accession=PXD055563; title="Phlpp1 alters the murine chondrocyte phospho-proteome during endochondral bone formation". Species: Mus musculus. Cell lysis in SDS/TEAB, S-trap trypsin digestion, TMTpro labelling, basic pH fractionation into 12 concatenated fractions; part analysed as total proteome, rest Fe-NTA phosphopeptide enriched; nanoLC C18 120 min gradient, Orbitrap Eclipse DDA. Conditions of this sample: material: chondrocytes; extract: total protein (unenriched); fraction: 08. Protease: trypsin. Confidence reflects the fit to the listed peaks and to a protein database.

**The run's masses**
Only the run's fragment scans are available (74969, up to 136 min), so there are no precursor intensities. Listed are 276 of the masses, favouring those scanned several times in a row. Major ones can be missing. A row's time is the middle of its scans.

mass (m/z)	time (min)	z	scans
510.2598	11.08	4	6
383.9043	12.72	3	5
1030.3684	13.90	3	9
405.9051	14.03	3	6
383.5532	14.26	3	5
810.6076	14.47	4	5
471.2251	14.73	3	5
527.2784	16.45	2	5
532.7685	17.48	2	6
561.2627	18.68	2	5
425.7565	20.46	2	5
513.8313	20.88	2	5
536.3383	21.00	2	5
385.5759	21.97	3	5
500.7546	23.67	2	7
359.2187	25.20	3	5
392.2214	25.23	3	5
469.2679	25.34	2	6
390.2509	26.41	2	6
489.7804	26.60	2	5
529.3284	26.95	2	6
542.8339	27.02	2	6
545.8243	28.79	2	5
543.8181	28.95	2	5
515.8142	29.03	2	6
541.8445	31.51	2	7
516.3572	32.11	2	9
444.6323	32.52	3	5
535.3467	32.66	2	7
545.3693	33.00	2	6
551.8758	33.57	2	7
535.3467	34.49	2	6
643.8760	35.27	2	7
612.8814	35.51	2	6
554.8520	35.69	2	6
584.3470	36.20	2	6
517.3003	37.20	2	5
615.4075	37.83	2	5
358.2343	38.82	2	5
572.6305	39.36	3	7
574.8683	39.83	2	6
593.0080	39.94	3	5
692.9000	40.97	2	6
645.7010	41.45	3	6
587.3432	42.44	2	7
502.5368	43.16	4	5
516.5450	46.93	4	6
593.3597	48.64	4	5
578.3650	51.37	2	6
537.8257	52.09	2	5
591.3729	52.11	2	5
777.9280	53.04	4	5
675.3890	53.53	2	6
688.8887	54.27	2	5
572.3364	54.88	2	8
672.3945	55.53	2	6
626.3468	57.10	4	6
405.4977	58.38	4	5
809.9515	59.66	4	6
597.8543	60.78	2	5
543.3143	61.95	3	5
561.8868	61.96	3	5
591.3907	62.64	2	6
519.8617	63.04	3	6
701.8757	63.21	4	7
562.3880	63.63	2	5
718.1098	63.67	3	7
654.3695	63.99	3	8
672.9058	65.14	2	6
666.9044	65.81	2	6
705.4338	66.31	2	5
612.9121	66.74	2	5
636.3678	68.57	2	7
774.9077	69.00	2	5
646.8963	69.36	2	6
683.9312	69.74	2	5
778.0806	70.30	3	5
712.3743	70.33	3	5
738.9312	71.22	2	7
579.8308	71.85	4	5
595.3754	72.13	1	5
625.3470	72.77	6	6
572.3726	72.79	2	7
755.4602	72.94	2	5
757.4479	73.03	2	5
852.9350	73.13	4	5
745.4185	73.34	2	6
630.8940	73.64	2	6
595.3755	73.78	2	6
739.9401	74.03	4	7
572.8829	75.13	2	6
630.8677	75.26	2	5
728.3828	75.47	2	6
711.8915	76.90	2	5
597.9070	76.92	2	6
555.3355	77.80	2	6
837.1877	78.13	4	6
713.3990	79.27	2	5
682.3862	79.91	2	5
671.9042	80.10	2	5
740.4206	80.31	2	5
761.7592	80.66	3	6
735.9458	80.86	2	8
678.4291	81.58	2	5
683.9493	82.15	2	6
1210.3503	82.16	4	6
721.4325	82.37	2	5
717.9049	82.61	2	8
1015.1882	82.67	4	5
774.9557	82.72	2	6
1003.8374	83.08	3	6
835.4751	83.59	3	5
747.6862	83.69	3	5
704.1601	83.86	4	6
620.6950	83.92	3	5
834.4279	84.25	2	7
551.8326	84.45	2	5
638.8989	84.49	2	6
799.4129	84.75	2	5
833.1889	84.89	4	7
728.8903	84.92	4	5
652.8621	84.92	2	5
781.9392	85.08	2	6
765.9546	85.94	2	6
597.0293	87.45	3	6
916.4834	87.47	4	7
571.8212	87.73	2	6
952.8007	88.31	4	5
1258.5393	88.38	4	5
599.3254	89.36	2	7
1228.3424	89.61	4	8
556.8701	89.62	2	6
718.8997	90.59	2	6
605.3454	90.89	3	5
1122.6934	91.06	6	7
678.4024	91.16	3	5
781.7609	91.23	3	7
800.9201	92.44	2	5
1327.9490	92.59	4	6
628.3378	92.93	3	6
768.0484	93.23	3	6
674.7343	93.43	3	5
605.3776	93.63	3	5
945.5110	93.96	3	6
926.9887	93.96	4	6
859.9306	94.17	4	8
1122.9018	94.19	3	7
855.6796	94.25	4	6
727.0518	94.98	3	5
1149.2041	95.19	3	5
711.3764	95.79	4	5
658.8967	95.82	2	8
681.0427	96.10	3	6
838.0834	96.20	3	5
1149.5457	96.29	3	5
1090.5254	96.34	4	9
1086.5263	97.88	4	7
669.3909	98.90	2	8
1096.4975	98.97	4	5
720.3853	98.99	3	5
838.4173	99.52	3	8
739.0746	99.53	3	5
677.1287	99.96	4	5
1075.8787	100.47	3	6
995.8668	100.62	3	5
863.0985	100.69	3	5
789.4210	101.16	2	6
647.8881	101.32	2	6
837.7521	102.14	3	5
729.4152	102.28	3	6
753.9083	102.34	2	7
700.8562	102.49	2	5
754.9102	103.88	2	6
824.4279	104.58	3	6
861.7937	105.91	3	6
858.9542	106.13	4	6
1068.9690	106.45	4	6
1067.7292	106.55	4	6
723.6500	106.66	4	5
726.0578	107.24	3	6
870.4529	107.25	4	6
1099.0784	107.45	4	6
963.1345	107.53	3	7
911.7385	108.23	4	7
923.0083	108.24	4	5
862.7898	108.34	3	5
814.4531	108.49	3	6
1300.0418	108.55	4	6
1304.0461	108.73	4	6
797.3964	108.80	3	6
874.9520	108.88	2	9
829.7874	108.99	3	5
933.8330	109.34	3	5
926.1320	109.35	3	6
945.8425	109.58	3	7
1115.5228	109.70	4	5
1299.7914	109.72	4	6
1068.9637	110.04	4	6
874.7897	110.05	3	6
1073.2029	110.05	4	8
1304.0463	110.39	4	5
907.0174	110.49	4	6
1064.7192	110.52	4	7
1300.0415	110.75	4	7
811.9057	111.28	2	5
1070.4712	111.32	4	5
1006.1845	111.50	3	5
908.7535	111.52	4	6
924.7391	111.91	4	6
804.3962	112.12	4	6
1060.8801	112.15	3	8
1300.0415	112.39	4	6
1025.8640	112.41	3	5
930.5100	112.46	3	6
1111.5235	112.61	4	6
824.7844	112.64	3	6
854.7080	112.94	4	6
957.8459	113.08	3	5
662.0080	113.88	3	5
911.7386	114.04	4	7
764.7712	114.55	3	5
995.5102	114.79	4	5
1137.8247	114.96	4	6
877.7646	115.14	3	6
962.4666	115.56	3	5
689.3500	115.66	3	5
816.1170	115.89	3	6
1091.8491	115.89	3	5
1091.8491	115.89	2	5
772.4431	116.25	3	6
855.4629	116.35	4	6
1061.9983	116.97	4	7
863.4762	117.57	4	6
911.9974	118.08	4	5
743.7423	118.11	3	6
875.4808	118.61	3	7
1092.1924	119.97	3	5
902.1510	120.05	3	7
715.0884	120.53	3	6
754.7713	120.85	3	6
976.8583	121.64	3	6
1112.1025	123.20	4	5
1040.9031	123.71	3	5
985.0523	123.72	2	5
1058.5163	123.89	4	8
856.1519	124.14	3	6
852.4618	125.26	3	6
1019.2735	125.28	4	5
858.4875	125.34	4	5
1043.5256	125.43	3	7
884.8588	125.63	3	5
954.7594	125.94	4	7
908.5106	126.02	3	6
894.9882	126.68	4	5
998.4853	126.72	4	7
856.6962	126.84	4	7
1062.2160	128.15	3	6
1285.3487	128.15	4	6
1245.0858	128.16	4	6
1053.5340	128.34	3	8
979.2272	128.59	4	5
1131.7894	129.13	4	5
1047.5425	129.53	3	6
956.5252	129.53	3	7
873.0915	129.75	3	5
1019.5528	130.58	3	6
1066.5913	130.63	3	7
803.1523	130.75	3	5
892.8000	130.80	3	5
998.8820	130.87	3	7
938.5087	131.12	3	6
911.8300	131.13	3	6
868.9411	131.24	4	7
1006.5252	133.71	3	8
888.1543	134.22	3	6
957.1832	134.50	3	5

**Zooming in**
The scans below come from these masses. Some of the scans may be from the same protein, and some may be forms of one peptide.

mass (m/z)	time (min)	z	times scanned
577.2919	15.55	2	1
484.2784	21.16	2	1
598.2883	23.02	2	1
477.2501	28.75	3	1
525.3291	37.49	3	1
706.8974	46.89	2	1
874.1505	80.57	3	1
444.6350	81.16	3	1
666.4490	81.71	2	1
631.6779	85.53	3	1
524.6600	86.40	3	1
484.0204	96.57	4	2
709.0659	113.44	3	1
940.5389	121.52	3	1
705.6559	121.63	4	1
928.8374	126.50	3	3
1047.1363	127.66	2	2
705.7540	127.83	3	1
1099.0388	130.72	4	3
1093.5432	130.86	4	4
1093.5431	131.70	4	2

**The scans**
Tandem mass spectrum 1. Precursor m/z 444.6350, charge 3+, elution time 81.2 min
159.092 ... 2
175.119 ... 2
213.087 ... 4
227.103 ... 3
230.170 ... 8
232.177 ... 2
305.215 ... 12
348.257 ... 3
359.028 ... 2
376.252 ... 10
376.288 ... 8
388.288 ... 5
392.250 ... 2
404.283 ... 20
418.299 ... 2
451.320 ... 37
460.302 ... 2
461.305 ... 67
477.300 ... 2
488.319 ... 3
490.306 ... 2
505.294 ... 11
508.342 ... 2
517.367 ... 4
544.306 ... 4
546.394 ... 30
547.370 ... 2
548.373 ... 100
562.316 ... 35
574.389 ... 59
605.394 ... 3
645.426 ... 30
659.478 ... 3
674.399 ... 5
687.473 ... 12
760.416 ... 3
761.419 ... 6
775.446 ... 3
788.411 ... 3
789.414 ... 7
Sequence: [+304.2071]-VGIIPPK[+304.2071], 95%
Protein: 26S proteasome regulatory subunit 10B (Psmc6, P62334)
Marked peaks: whole tag = 305.215, a1 = 376.288, b1 = 404.283, y1 = 451.320, b2 = 461.305, a3 = 546.394, y2 = 548.373, b3 = 574.389, y3 = 645.426, a4 = 659.478, b4 = 687.473

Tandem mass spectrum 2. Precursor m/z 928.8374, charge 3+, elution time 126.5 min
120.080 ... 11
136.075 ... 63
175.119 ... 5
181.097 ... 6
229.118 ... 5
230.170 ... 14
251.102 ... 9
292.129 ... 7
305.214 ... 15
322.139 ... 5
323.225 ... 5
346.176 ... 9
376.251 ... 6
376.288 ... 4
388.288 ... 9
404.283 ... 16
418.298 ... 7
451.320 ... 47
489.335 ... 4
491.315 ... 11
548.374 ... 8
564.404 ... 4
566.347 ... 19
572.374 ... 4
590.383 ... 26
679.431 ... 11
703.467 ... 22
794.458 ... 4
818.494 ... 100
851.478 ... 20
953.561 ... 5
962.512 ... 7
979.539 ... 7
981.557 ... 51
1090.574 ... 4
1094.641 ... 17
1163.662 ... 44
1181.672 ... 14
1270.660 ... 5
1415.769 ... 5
Sequence: [+304.2071]-VSVLDYLSYAVYQQGDLDK[+304.2071], 99%
Protein: Prolyl 4-hydroxylase subunit alpha-1 (P4ha1, Q60715)
Marked peaks: imm. Y = 136.075, internal LD = 229.118, internal SY = 251.102, internal YQ = 292.129, whole tag = 305.214, internal SYA = 322.139, a1 = 376.288, b1 = 404.283, y1 = 451.320, b2 = 491.315, y2 = 566.347, b3-H2O = 572.374, b3 = 590.383, y3 = 679.431, b4 = 703.467, y4 = 794.458, b5 = 818.494, y5 = 851.478, a6 = 953.561, y6-NH3 = 962.512, y6 = 979.539, b6 = 981.557, y7-NH3 = 1090.574, b7 = 1094.641, b8-H2O = 1163.662, b8 = 1181.672, y8 = 1270.660, b10 = 1415.769

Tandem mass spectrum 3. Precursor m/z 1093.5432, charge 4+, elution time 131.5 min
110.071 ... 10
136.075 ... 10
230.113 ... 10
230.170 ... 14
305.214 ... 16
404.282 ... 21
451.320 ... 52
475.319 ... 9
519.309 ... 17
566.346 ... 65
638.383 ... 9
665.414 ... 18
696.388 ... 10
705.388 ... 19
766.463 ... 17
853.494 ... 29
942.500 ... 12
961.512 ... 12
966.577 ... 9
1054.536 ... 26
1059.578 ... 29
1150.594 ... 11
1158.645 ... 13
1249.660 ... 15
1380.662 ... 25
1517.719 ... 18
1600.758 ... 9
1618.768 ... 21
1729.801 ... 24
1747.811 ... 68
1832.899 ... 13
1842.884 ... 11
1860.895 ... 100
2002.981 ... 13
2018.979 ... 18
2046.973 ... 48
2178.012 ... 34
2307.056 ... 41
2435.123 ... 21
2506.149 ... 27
Sequence: [+304.2071]-VAYTEADYYHTELWMEQALTQLEEGELSTVDK[+304.2071], 99%
Protein: Prolyl 4-hydroxylase subunit alpha-1 (P4ha1, Q60715)
Marked peaks: imm. H = 110.071, imm. Y = 136.075, internal TQ = 230.113, whole tag = 305.214, b1 = 404.282, y1 = 451.320, b2 = 475.319, y2 = 566.346, b3 = 638.383, y3 = 665.414, y4 = 766.463, y5 = 853.494, y6 = 966.577, b7 = 1054.536, b9 = 1380.662, b10 = 1517.719, b11-H2O = 1600.758, b11 = 1618.768, b12-H2O = 1729.801, b12 = 1747.811, a13 = 1832.899, b13-H2O = 1842.884, b13 = 1860.895, a14 = 2018.979, b14 = 2046.973, b15 = 2178.012, b16 = 2307.056, b17 = 2435.123, b18 = 2506.149

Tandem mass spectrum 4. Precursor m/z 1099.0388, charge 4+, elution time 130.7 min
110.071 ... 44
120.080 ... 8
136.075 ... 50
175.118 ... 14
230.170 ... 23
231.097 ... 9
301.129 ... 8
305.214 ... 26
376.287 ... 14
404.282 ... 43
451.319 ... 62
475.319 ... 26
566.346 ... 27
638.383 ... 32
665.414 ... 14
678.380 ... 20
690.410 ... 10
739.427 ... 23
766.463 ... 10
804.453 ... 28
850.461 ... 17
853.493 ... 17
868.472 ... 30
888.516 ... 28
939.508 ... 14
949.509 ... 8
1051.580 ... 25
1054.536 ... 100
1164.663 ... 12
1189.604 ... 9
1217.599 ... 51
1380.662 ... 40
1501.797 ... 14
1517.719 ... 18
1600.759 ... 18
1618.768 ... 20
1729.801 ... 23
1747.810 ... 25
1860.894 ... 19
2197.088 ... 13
Against scan 3, the neutral mass is about 21.98 Da heavier. Recurring here: that scan's b11, b12, b13, y1, y2, y3, y4 and y5.
Sequence: [+304.2071]-VAYTEADYYHTELWMEQALTQLEEGELSTVDK[+304.2071] with a sodium ion in place of a proton (+21.982 Da) (unlocalised), 90%
Protein: Prolyl 4-hydroxylase subunit alpha-1 (P4ha1, Q60715)
Marked peaks: imm. H = 110.071, imm. Y = 136.075, internal TE = 231.097, internal YH = 301.129, whole tag = 305.214, a1 = 376.287, b1 = 404.282, y1 = 451.319, b2 = 475.319, y2 = 566.346, b3 = 638.383, y3 = 665.414, b4 = 739.427, y4 = 766.463, b5-H2O = 850.461, y5 = 853.493, b5 = 868.472, b6 = 939.508, b7 = 1054.536, a8 = 1189.604, b8 = 1217.599, b9 = 1380.662, b10 = 1517.719, b11-H2O = 1600.759, b11 = 1618.768, b12-H2O = 1729.801, b12 = 1747.810, b13 = 1860.894

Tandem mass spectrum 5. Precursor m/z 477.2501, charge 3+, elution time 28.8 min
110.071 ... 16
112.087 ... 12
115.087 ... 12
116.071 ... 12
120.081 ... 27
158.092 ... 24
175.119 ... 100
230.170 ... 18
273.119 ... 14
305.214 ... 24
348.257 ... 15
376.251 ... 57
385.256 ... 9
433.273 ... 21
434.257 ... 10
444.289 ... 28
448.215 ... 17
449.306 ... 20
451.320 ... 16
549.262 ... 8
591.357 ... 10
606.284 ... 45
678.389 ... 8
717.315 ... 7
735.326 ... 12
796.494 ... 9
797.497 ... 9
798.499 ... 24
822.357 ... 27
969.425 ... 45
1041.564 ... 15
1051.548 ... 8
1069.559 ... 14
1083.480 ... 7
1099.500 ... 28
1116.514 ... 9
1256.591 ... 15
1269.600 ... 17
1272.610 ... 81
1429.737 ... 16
Sequence: [+304.2071]-RFSEGTSADR, 99%
Protein: 26S proteasome regulatory subunit 10B (Psmc6, P62334)
Marked peaks: imm. R-NH3 = 112.087, imm. F = 120.081, y1-NH3 = 158.092, y1 = 175.119, y2-NH3 = 273.119, whole tag = 305.214, y4 = 448.215, y5 = 549.262, b2-NH3 = 591.357, y6 = 606.284, b3-NH3 = 678.389, y7-H2O = 717.315, y7 = 735.326, y8 = 822.357, y9 = 969.425, a7 = 1041.564, b7-H2O = 1051.548, b7 = 1069.559, p = 1429.737

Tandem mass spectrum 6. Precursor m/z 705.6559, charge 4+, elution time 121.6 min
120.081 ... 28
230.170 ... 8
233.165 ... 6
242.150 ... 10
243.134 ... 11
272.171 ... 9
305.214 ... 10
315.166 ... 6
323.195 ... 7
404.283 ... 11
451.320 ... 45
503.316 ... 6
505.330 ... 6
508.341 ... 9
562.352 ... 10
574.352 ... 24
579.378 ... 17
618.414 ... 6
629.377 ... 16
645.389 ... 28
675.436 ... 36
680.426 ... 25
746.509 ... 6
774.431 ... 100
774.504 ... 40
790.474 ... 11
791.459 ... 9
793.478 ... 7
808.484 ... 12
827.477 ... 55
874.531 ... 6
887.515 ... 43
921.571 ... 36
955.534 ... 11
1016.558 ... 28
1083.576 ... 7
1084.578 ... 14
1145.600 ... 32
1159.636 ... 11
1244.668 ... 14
Sequence: [+304.2071]-PTAAELEEVLQVNSLIQTQK[+304.2071], 99%
Protein: Extended synaptotagmin-1 (Esyt1, Q3U7R1)
Marked peaks: internal LQ = 242.150, internal EL = 243.134, whole tag = 305.214, internal NSL = 315.166, y1 = 451.320, b2 = 503.316, y2-NH3 = 562.352, b3 = 574.352, y2 = 579.378, b4 = 645.389, y3 = 680.426, b5 = 774.431, y4-H2O = 790.474, y4-NH3 = 791.459, y4 = 808.484, b6 = 887.515, y5 = 921.571, b7 = 1016.558, b8 = 1145.600, b9 = 1244.668

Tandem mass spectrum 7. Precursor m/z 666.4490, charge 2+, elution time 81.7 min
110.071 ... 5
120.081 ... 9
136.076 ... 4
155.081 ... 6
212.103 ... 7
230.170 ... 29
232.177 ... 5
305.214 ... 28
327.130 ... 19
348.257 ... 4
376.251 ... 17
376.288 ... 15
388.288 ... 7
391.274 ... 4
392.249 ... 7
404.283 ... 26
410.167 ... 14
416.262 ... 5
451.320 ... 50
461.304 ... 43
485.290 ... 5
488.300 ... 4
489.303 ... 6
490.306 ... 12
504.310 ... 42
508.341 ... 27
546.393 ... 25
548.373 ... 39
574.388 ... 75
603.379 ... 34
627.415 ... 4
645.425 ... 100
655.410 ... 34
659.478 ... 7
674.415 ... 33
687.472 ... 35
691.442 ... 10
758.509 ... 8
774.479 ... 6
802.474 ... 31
Same neutral mass as scan 1, in a different charge state. The peaks in common include that scan's b1, b2, b3, b4, y1, y2 and y3.
Sequence: [+304.2071]-VGIIPPK[+304.2071], 99%
Protein: 26S proteasome regulatory subunit 10B (Psmc6, P62334)
Marked peaks: whole tag = 305.214, a1 = 376.288, b1 = 404.283, y1 = 451.320, b2 = 461.304, a3 = 546.393, y2 = 548.373, b3 = 574.388, y3-H2O = 627.415, y3 = 645.425, a4 = 659.478, b4 = 687.472, y4 = 758.509
Probably co-isolated: [+304.2071]-AQVAQPGGDTIFGK[+304.2071]/3 at m/z 666.38, with b2 = 504.310, y2 = 508.341, b3 = 603.379, y3 = 655.410, b4 = 674.415, b5 = 802.474

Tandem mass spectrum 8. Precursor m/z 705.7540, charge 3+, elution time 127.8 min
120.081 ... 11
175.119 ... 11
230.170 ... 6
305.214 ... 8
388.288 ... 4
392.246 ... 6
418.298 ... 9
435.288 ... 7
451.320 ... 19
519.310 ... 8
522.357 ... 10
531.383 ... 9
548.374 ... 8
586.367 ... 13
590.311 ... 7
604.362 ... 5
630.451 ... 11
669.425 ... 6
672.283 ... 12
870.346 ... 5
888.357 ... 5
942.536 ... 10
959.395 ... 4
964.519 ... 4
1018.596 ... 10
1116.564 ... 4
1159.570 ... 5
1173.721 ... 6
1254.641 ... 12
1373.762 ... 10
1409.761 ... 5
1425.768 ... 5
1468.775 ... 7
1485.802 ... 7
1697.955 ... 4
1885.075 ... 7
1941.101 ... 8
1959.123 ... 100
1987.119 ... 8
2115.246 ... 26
Sequence: [+304.2071]-LLVPLVPDLQDVAQLR and a sodium ion in place of a proton (+21.982 Da), position not fixed by the fragments, 40%
Protein: Extended synaptotagmin-1 (Esyt1, Q3U7R1), if the peptide is right
Marked peaks: y1 = 175.119, whole tag = 305.214, b1 = 418.298, b2 = 531.383, y5 = 586.367, b3 = 630.451, y8 = 942.536, y10-NH3 = 1159.570, b8 = 1173.721, y13-NH3 = 1468.775, y13 = 1485.802, y15 = 1697.955, p = 2115.246

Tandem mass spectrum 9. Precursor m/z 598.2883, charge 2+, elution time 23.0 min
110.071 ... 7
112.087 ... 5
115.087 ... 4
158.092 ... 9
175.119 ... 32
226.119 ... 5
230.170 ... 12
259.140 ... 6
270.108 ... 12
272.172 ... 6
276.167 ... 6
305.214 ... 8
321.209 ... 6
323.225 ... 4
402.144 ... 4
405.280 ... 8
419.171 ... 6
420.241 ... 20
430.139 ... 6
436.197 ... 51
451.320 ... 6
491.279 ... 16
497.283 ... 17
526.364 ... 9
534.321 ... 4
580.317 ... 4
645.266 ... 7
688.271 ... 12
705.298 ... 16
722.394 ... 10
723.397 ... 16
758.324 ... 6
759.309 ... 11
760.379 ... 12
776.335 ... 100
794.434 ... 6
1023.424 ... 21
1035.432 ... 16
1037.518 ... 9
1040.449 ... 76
Sequence: [+304.2071]-DAPGDC[+57.0215]TR, 99%
Protein: Ras and Rab interactor 2 (Rin2, Q9D684)
Marked peaks: imm. R-NH3 = 112.087, y1-NH3 = 158.092, y1 = 175.119, internal APG = 226.119, y2-NH3 = 259.140, internal PGD = 270.108, y2 = 276.167, whole tag = 305.214, y3-NH3 = 419.171, b1 = 420.241, internal PGDC[+57.0215] = 430.139, y3 = 436.197, b2 = 491.279, y6-NH3 = 688.271, y6 = 705.298, y7-H2O = 758.324, y7-NH3 = 759.309, b5 = 760.379, y7 = 776.335

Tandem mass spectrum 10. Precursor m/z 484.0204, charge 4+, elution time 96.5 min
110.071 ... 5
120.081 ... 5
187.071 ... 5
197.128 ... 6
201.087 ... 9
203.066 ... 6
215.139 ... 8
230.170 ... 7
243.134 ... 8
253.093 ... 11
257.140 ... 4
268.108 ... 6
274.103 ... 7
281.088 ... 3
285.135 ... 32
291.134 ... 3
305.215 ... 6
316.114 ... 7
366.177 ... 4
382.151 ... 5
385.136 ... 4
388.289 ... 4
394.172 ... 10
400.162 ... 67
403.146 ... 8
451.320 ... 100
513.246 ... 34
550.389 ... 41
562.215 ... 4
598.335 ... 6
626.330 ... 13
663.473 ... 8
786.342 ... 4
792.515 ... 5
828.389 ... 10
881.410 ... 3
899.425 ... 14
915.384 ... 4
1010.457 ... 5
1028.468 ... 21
Sequence: FHDIISDAEIEIVK[+304.2071], 99%
Protein: Prolyl 4-hydroxylase subunit alpha-1 (P4ha1, Q60715)
Marked peaks: imm. H = 110.071, imm. F = 120.081, internal DA = 187.071, internal AE = 201.087, internal SD = 203.066, internal EI-CO = 215.139, internal EI = 243.134, internal HD = 253.093, a2 = 257.140, internal SDA = 274.103, b2 = 285.135, whole tag = 305.215, internal DAE = 316.114, internal HDI = 366.177, b3-H2O = 382.151, b3 = 400.162, internal SDAE = 403.146, y1 = 451.320, b4 = 513.246, y2 = 550.389, a5 = 598.335, b5 = 626.330, y3 = 663.473, y4 = 792.515, b7 = 828.389, b8-H2O = 881.410, b8 = 899.425, b9-H2O = 1010.457, b9 = 1028.468

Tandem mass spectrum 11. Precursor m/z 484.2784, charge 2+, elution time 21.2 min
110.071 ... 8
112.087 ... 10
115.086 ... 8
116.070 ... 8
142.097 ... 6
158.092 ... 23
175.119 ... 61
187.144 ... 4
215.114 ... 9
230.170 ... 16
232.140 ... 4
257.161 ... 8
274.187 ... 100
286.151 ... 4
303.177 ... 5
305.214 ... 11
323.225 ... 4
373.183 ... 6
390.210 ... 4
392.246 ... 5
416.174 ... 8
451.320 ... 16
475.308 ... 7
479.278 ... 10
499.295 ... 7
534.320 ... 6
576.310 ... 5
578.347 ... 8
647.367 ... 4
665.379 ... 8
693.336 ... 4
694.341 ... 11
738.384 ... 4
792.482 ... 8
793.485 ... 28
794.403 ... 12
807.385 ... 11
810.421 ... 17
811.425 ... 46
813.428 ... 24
Sequence: [+304.2071]-SSVGTGR, 65%
Protein: Microtubule-associated protein (Map4, A0A0G2JFH2), if the peptide is right
Marked peaks: imm. R-NH3 = 112.087, y1-NH3 = 158.092, y1 = 175.119, y2-NH3 = 215.114, y2 = 232.140, whole tag = 305.214, y4-NH3 = 373.183, y4 = 390.210, b1 = 392.246, b2 = 479.278, y6 = 576.310, b3 = 578.347

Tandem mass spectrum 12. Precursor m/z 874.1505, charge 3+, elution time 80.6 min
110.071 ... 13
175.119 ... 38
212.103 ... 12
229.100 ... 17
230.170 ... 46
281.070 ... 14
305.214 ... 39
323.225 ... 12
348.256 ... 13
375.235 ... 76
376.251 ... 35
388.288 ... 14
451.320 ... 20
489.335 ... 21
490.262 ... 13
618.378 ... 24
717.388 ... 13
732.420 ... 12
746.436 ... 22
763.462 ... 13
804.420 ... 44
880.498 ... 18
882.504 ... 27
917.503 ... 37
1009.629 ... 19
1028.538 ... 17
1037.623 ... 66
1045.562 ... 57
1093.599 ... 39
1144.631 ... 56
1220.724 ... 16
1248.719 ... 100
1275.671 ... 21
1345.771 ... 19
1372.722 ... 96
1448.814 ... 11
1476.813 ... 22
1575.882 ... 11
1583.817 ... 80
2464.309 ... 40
Sequence: [+304.2071]-GNK[+304.2071]EPNPMVQLSVQDVTR, 99%
Protein: Extended synaptotagmin-1 (Esyt1, Q3U7R1)
Marked peaks: y1 = 175.119, internal PN = 212.103, internal PM = 229.100, whole tag = 305.214, y3 = 375.235, y4 = 490.262, y6 = 717.388, y7 = 804.420, y8 = 917.503, a4 = 1009.629, y9-NH3 = 1028.538, b4 = 1037.623, y9 = 1045.562, y10 = 1144.631, a6 = 1220.724, b6 = 1248.719, y11 = 1275.671, b7 = 1345.771, y12 = 1372.722, a8 = 1448.814, b8 = 1476.813, b9 = 1575.882, y14 = 1583.817

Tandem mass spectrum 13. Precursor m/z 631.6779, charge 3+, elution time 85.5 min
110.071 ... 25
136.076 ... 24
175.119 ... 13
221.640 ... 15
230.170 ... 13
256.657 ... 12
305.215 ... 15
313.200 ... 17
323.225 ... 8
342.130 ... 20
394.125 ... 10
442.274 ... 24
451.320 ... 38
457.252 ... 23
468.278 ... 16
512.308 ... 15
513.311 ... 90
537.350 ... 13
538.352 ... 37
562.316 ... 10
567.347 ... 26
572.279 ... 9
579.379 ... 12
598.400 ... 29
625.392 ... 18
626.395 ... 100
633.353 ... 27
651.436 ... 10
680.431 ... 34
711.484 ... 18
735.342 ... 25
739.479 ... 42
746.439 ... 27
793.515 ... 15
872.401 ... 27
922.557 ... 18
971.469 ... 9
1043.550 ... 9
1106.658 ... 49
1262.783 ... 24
Sequence: [+304.2071]-YVLLEVHYDNPAR, 99%
Protein: DBH-like monooxygenase protein 1 (Moxd1, Q9CXI3)
Marked peaks: imm. H = 110.071, imm. Y = 136.076, y1 = 175.119, whole tag = 305.215, y4 = 457.252, b1 = 468.278, b2 = 567.347, y5 = 572.279, b3 = 680.431, y6 = 735.342, b4 = 793.515, y7 = 872.401, b5 = 922.557, y8 = 971.469

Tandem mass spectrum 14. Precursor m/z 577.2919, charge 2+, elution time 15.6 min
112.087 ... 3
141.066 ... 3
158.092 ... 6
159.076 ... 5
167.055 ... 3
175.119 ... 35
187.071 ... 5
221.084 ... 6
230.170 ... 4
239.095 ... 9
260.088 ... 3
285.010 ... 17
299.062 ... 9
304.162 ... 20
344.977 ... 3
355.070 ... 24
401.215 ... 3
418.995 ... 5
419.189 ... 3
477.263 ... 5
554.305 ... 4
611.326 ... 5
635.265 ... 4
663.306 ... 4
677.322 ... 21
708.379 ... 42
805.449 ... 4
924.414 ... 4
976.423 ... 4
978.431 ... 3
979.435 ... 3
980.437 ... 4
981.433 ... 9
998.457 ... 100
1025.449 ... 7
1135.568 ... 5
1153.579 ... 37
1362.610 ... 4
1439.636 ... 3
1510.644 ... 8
Sequence: [+304.2071]-GDSTQADR, 90%
Protein: Pantothenate kinase 3 (Pank3, Q8R2W9)
Marked peaks: imm. R-NH3 = 112.087, y1-NH3 = 158.092, y1 = 175.119, b2 = 477.263, y6 = 677.322, p = 1153.579

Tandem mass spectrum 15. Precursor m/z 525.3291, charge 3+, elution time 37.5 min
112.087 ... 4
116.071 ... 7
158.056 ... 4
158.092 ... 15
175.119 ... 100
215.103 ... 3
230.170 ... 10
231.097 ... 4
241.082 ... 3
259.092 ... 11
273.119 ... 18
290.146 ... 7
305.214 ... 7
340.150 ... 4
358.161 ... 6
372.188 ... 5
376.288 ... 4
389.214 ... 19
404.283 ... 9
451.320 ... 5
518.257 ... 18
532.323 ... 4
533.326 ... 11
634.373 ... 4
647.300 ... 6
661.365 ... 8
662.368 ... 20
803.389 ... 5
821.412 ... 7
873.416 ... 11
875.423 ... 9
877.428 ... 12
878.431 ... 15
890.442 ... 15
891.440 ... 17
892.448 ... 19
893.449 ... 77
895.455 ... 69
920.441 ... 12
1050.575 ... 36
Sequence: none found

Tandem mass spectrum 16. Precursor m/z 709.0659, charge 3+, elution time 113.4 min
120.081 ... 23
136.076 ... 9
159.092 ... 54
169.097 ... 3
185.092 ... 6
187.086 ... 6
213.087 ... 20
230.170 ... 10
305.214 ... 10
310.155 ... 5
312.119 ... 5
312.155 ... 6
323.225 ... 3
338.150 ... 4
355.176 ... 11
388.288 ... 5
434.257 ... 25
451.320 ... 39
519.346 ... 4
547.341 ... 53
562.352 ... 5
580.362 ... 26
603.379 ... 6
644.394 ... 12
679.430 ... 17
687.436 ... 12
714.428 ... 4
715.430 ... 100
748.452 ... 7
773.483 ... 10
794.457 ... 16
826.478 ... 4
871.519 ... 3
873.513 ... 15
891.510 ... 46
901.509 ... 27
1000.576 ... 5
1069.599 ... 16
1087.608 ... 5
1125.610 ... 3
Sequence: [+304.2071]-ELPAWVSFPDVEK[+304.2071], 99%
Protein: Extended synaptotagmin-1 (Esyt1, Q3U7R1)
Marked peaks: imm. F = 120.081, imm. W = 159.092, internal PA = 169.097, internal PD-CO = 185.092, internal PD = 213.087, whole tag = 305.214, internal PDV = 312.155, internal PAW = 355.176, b1 = 434.257, y1 = 451.320, a2 = 519.346, b2 = 547.341, y2-H2O = 562.352, y2 = 580.362, b3 = 644.394, y3 = 679.430, a4 = 687.436, b4 = 715.430, y4 = 794.457, a5 = 873.513, y5 = 891.510, b5 = 901.509, b6 = 1000.576, b7-H2O = 1069.599, b7 = 1087.608, y7 = 1125.610

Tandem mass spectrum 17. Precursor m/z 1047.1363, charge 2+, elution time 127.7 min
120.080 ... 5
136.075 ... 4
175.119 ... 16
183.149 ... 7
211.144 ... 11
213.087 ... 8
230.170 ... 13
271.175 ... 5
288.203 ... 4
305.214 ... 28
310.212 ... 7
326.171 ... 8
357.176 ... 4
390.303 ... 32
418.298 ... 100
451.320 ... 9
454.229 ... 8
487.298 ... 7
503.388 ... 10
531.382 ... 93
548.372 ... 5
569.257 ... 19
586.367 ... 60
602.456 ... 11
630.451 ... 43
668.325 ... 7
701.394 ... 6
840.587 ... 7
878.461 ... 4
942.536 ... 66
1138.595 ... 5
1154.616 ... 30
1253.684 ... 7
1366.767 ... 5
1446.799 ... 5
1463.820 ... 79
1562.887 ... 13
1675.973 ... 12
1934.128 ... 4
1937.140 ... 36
Sequence: [+304.2071]-LLVPLVPDLQDVAQLR, 99%
Protein: Extended synaptotagmin-1 (Esyt1, Q3U7R1)
Marked peaks: y1 = 175.119, internal PL-CO = 183.149, internal PL = 211.144, internal PD = 213.087, y2-NH3 = 271.175, y2 = 288.203, whole tag = 305.214, internal LVP = 310.212, internal PDL = 326.171, internal DLQ = 357.176, a1 = 390.303, b1 = 418.298, internal PDLQ = 454.229, y4 = 487.298, a2 = 503.388, b2 = 531.382, internal PDLQD = 569.257, y5 = 586.367, a3 = 602.456, b3 = 630.451, internal PDLQDV = 668.325, y6 = 701.394, b5 = 840.587, y8 = 942.536, y10 = 1154.616, y11 = 1253.684, y12 = 1366.767, y13-NH3 = 1446.799, y13 = 1463.820, y14 = 1562.887, y15 = 1675.973

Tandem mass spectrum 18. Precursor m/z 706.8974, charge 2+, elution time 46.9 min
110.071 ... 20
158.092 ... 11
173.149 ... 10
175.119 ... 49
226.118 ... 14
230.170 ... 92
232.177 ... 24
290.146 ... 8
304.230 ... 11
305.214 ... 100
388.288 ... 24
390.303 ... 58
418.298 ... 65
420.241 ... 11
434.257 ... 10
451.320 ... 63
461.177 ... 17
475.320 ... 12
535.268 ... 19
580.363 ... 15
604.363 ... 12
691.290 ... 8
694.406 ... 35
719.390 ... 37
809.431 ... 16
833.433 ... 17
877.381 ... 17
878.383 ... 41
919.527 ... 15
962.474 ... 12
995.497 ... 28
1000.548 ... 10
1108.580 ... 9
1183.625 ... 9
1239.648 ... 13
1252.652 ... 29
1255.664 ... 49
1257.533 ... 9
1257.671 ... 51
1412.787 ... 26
Sequence: [+304.2071]-IGEDNEK[+304.2071], 99%
Protein: Phosphatidylcholine:ceramide cholinephosphotransferase 2 (Sgms2, Q9D4B1)
Marked peaks: whole tag = 305.214, a1 = 390.303, b1 = 418.298, y1 = 451.320, b2 = 475.320, y2 = 580.363, b3 = 604.363, y3 = 694.406, b4 = 719.390, y4 = 809.431, b5 = 833.433, b6 = 962.474, y6 = 995.497, p = 1412.787

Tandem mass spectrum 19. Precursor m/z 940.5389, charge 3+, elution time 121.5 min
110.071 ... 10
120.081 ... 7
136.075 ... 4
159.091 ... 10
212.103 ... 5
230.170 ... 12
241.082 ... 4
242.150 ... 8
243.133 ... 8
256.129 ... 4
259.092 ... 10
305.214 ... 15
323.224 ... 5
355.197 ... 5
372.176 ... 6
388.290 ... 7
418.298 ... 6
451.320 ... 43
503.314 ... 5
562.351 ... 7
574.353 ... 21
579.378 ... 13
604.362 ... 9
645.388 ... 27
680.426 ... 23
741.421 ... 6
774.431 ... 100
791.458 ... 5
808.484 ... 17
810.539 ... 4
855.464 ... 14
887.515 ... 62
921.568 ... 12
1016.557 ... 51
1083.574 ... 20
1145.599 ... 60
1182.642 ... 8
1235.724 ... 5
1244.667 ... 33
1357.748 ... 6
Same neutral mass as scan 6, in a different charge state and at about the same time. Recurring here: scan 6's b7, b8, b9, y1, y2, y3, y4 and y5.
Sequence: [+304.2071]-PTAAELEEVLQVNSLIQTQK[+304.2071], 99%
Protein: Extended synaptotagmin-1 (Esyt1, Q3U7R1)
Marked peaks: internal EE-H2O = 241.082, internal LQ = 242.150, internal EL = 243.133, internal EE = 259.092, whole tag = 305.214, internal ELE = 372.176, y1 = 451.320, b2 = 503.314, y2-NH3 = 562.351, b3 = 574.353, y2 = 579.378, b4 = 645.388, y3 = 680.426, b5 = 774.431, y4-NH3 = 791.458, y4 = 808.484, b6 = 887.515, y5 = 921.568, b7 = 1016.557, b8 = 1145.599, y8 = 1235.724, b9 = 1244.667, b10 = 1357.748

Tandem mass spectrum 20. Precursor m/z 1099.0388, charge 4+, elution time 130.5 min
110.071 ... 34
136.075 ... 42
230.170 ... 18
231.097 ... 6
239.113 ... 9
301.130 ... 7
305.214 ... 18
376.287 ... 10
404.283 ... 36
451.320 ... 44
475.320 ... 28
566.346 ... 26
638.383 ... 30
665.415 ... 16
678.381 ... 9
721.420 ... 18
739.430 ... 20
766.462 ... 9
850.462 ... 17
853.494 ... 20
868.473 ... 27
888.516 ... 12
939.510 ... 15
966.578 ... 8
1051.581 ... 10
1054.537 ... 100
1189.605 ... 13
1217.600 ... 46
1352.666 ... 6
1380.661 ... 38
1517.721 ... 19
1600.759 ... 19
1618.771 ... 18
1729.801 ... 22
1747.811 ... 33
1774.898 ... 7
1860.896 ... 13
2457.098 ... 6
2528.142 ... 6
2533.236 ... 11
Same precursor as scan 4 and at about the same time. The peaks in common include that scan's b11, b12, b13, y1, y2, y3, y4 and y5.
Sequence: [+304.2071]-VAYTEADYYHTELWMEQALTQLEEGELSTVDK[+304.2071] with a sodium ion in place of a proton (+21.982 Da); the site is not settled, 90%
Protein: Prolyl 4-hydroxylase subunit alpha-1 (P4ha1, Q60715)
Marked peaks: imm. H = 110.071, imm. Y = 136.075, internal TE = 231.097, internal HT = 239.113, internal YH = 301.130, whole tag = 305.214, a1 = 376.287, b1 = 404.283, y1 = 451.320, b2 = 475.320, y2 = 566.346, b3 = 638.383, y3 = 665.415, b4-H2O = 721.420, b4 = 739.430, y4 = 766.462, b5-H2O = 850.462, y5 = 853.494, b5 = 868.473, b6 = 939.510, y6 = 966.578, b7 = 1054.537, a8 = 1189.605, b8 = 1217.600, a9 = 1352.666, b9 = 1380.661, b10 = 1517.721, b11-H2O = 1600.759, b11 = 1618.771, b12-H2O = 1729.801, b12 = 1747.811, y13 = 1774.898, b13 = 1860.896, y19 = 2533.236

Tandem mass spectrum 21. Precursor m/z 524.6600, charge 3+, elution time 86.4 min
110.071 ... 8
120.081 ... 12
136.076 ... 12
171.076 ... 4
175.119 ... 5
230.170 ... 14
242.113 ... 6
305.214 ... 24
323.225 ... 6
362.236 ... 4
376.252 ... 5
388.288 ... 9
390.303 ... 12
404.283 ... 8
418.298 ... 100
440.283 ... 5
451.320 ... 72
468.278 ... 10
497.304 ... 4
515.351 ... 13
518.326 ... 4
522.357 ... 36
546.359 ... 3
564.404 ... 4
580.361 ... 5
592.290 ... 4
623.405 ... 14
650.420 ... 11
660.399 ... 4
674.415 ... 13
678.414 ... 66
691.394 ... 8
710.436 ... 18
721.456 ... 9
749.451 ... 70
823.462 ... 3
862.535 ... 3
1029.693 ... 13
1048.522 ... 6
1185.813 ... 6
Sequence: [+304.2071]-LPYAISTAK[+304.2071], 99%
Protein: Ras and Rab interactor 2 (Rin2, Q9D684)
Marked peaks: imm. Y = 136.076, whole tag = 305.214, a1 = 390.303, b1 = 418.298, y1 = 451.320, b2 = 515.351, y2 = 522.357, y3 = 623.405, a3 = 650.420, b3-H2O = 660.399, b3 = 678.414, y4 = 710.436, a4 = 721.456, b4 = 749.451, b5 = 862.535

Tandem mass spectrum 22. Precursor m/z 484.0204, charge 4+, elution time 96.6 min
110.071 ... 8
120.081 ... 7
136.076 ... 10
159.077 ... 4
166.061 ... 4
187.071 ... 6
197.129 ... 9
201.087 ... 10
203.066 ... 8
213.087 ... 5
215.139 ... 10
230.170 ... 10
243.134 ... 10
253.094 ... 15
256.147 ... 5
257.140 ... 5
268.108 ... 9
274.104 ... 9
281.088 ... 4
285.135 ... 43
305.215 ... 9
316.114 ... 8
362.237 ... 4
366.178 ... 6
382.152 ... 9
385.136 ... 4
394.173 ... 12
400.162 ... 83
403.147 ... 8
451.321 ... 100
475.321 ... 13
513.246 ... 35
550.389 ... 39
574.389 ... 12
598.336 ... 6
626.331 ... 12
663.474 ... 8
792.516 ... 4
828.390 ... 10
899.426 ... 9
Same precursor as scan 10 and at about the same time. Shared peaks include scan 10's b4, b5, b7, b8, y1, y2, y3 and y4.
Sequence: FHDIISDAEIEIVK[+304.2071], 99%
Protein: Prolyl 4-hydroxylase subunit alpha-1 (P4ha1, Q60715)
Marked peaks: imm. H = 110.071, imm. F = 120.081, internal DA-CO = 159.077, internal DA = 187.071, internal AE = 201.087, internal SD = 203.066, internal EI-CO = 215.139, internal EI = 243.134, internal HD = 253.094, a2 = 257.140, internal SDA = 274.104, b2 = 285.135, whole tag = 305.215, internal DAE = 316.114, internal HDI = 366.178, b3-H2O = 382.152, b3 = 400.162, internal SDAE = 403.147, y1 = 451.321, b4 = 513.246, y2 = 550.389, a5 = 598.336, b5 = 626.331, y3 = 663.474, y4 = 792.516, b7 = 828.390, b8 = 899.426

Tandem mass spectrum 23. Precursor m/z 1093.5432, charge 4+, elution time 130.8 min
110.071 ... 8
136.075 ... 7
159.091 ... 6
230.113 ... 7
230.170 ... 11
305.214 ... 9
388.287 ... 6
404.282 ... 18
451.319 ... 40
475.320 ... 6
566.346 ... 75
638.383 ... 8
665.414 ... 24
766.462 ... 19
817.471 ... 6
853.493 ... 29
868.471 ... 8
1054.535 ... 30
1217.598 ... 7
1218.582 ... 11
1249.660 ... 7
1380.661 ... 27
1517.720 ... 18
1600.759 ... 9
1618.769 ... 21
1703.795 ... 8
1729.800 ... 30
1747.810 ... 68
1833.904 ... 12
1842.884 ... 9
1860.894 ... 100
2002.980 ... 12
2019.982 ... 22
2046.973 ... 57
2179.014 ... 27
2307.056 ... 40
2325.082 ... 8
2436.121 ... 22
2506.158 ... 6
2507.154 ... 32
Same precursor as scan 3. The peaks in common include scan 3's b14, b16, b18, y1, y2, y3, y4 and y5.
Sequence: [+304.2071]-VAYTEADYYHTELWMEQALTQLEEGELSTVDK[+304.2071], 99%
Protein: Prolyl 4-hydroxylase subunit alpha-1 (P4ha1, Q60715)
Marked peaks: imm. H = 110.071, imm. Y = 136.075, imm. W = 159.091, internal TQ = 230.113, whole tag = 305.214, b1 = 404.282, y1 = 451.319, b2 = 475.320, y2 = 566.346, b3 = 638.383, y3 = 665.414, y4 = 766.462, y5 = 853.493, b5 = 868.471, b7 = 1054.535, b8 = 1217.598, b9 = 1380.661, b10 = 1517.720, b11-H2O = 1600.759, b11 = 1618.769, b12-H2O = 1729.800, b12 = 1747.810, b13-H2O = 1842.884, b13 = 1860.894, b14 = 2046.973, b16 = 2307.056, b18 = 2506.158

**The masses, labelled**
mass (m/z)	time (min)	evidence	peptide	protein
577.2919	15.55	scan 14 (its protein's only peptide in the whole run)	[+304.2071]-GDSTQADR	Pank3 (rests on one peptide)
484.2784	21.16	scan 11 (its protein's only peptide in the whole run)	[+304.2071]-SSVGTGR (uncertain)	Map4, if the peptide is right (rests on one peptide)
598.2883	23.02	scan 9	[+304.2071]-DAPGDC[+57.0215]TR	Rin2
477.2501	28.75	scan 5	[+304.2071]-RFSEGTSADR	Psmc6
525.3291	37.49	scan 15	not assigned	-
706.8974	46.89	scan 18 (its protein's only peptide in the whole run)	[+304.2071]-IGEDNEK[+304.2071]	Sgms2 (rests on one peptide)
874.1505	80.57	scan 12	[+304.2071]-GNK[+304.2071]EPNPMVQLSVQDVTR	Esyt1
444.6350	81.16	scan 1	[+304.2071]-VGIIPPK[+304.2071]	Psmc6
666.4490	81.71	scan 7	[+304.2071]-VGIIPPK[+304.2071]	Psmc6
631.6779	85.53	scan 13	[+304.2071]-YVLLEVHYDNPAR	Moxd1
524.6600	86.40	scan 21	[+304.2071]-LPYAISTAK[+304.2071]	Rin2
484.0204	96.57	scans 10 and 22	FHDIISDAEIEIVK[+304.2071]	P4ha1
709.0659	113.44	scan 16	[+304.2071]-ELPAWVSFPDVEK[+304.2071]	Esyt1
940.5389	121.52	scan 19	[+304.2071]-PTAAELEEVLQVNSLIQTQK[+304.2071]	Esyt1
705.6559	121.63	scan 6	[+304.2071]-PTAAELEEVLQVNSLIQTQK[+304.2071]	Esyt1
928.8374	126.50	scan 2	[+304.2071]-VSVLDYLSYAVYQQGDLDK[+304.2071]	P4ha1
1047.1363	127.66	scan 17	[+304.2071]-LLVPLVPDLQDVAQLR	Esyt1
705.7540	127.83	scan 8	[+304.2071]-LLVPLVPDLQDVAQLR and a sodium ion in place of a proton (+21.982 Da), position not fixed by the fragments (only a guess)	Esyt1, if the peptide is right
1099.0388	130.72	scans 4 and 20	[+304.2071]-VAYTEADYYHTELWMEQALTQLEEGELSTVDK[+304.2071], carrying a sodium ion in place of a proton (+21.982 Da) at an undetermined site	P4ha1
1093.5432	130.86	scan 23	[+304.2071]-VAYTEADYYHTELWMEQALTQLEEGELSTVDK[+304.2071]	P4ha1
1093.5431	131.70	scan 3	[+304.2071]-VAYTEADYYHTELWMEQALTQLEEGELSTVDK[+304.2071]	P4ha1

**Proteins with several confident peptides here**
- Scans 1, 5 and 7: 2 peptides of 26S proteasome regulatory subunit 10B (Psmc6, P62334). These scans cover residues 162-168 and 242-251 of its 389 residues.
- Scans 2, 3, 4, 10, 20, 22 and 23: 3 peptides of Prolyl 4-hydroxylase subunit alpha-1 (P4ha1, Q60715). These scans cover residues 173-223 and 340-353 of its 534 residues.
- Scans 6, 12, 16, 17 and 19: 4 peptides of Extended synaptotagmin-1 (Esyt1, Q3U7R1). These scans cover residues 116-128, 298-313, 485-502 and 759-778 of its 1092 residues. Scan 8 may belong here too.
- Scans 9 and 21: 2 peptides of Ras and Rab interactor 2 (Rin2, Q9D684). These scans cover residues 188-196 and 411-418 of its 903 residues.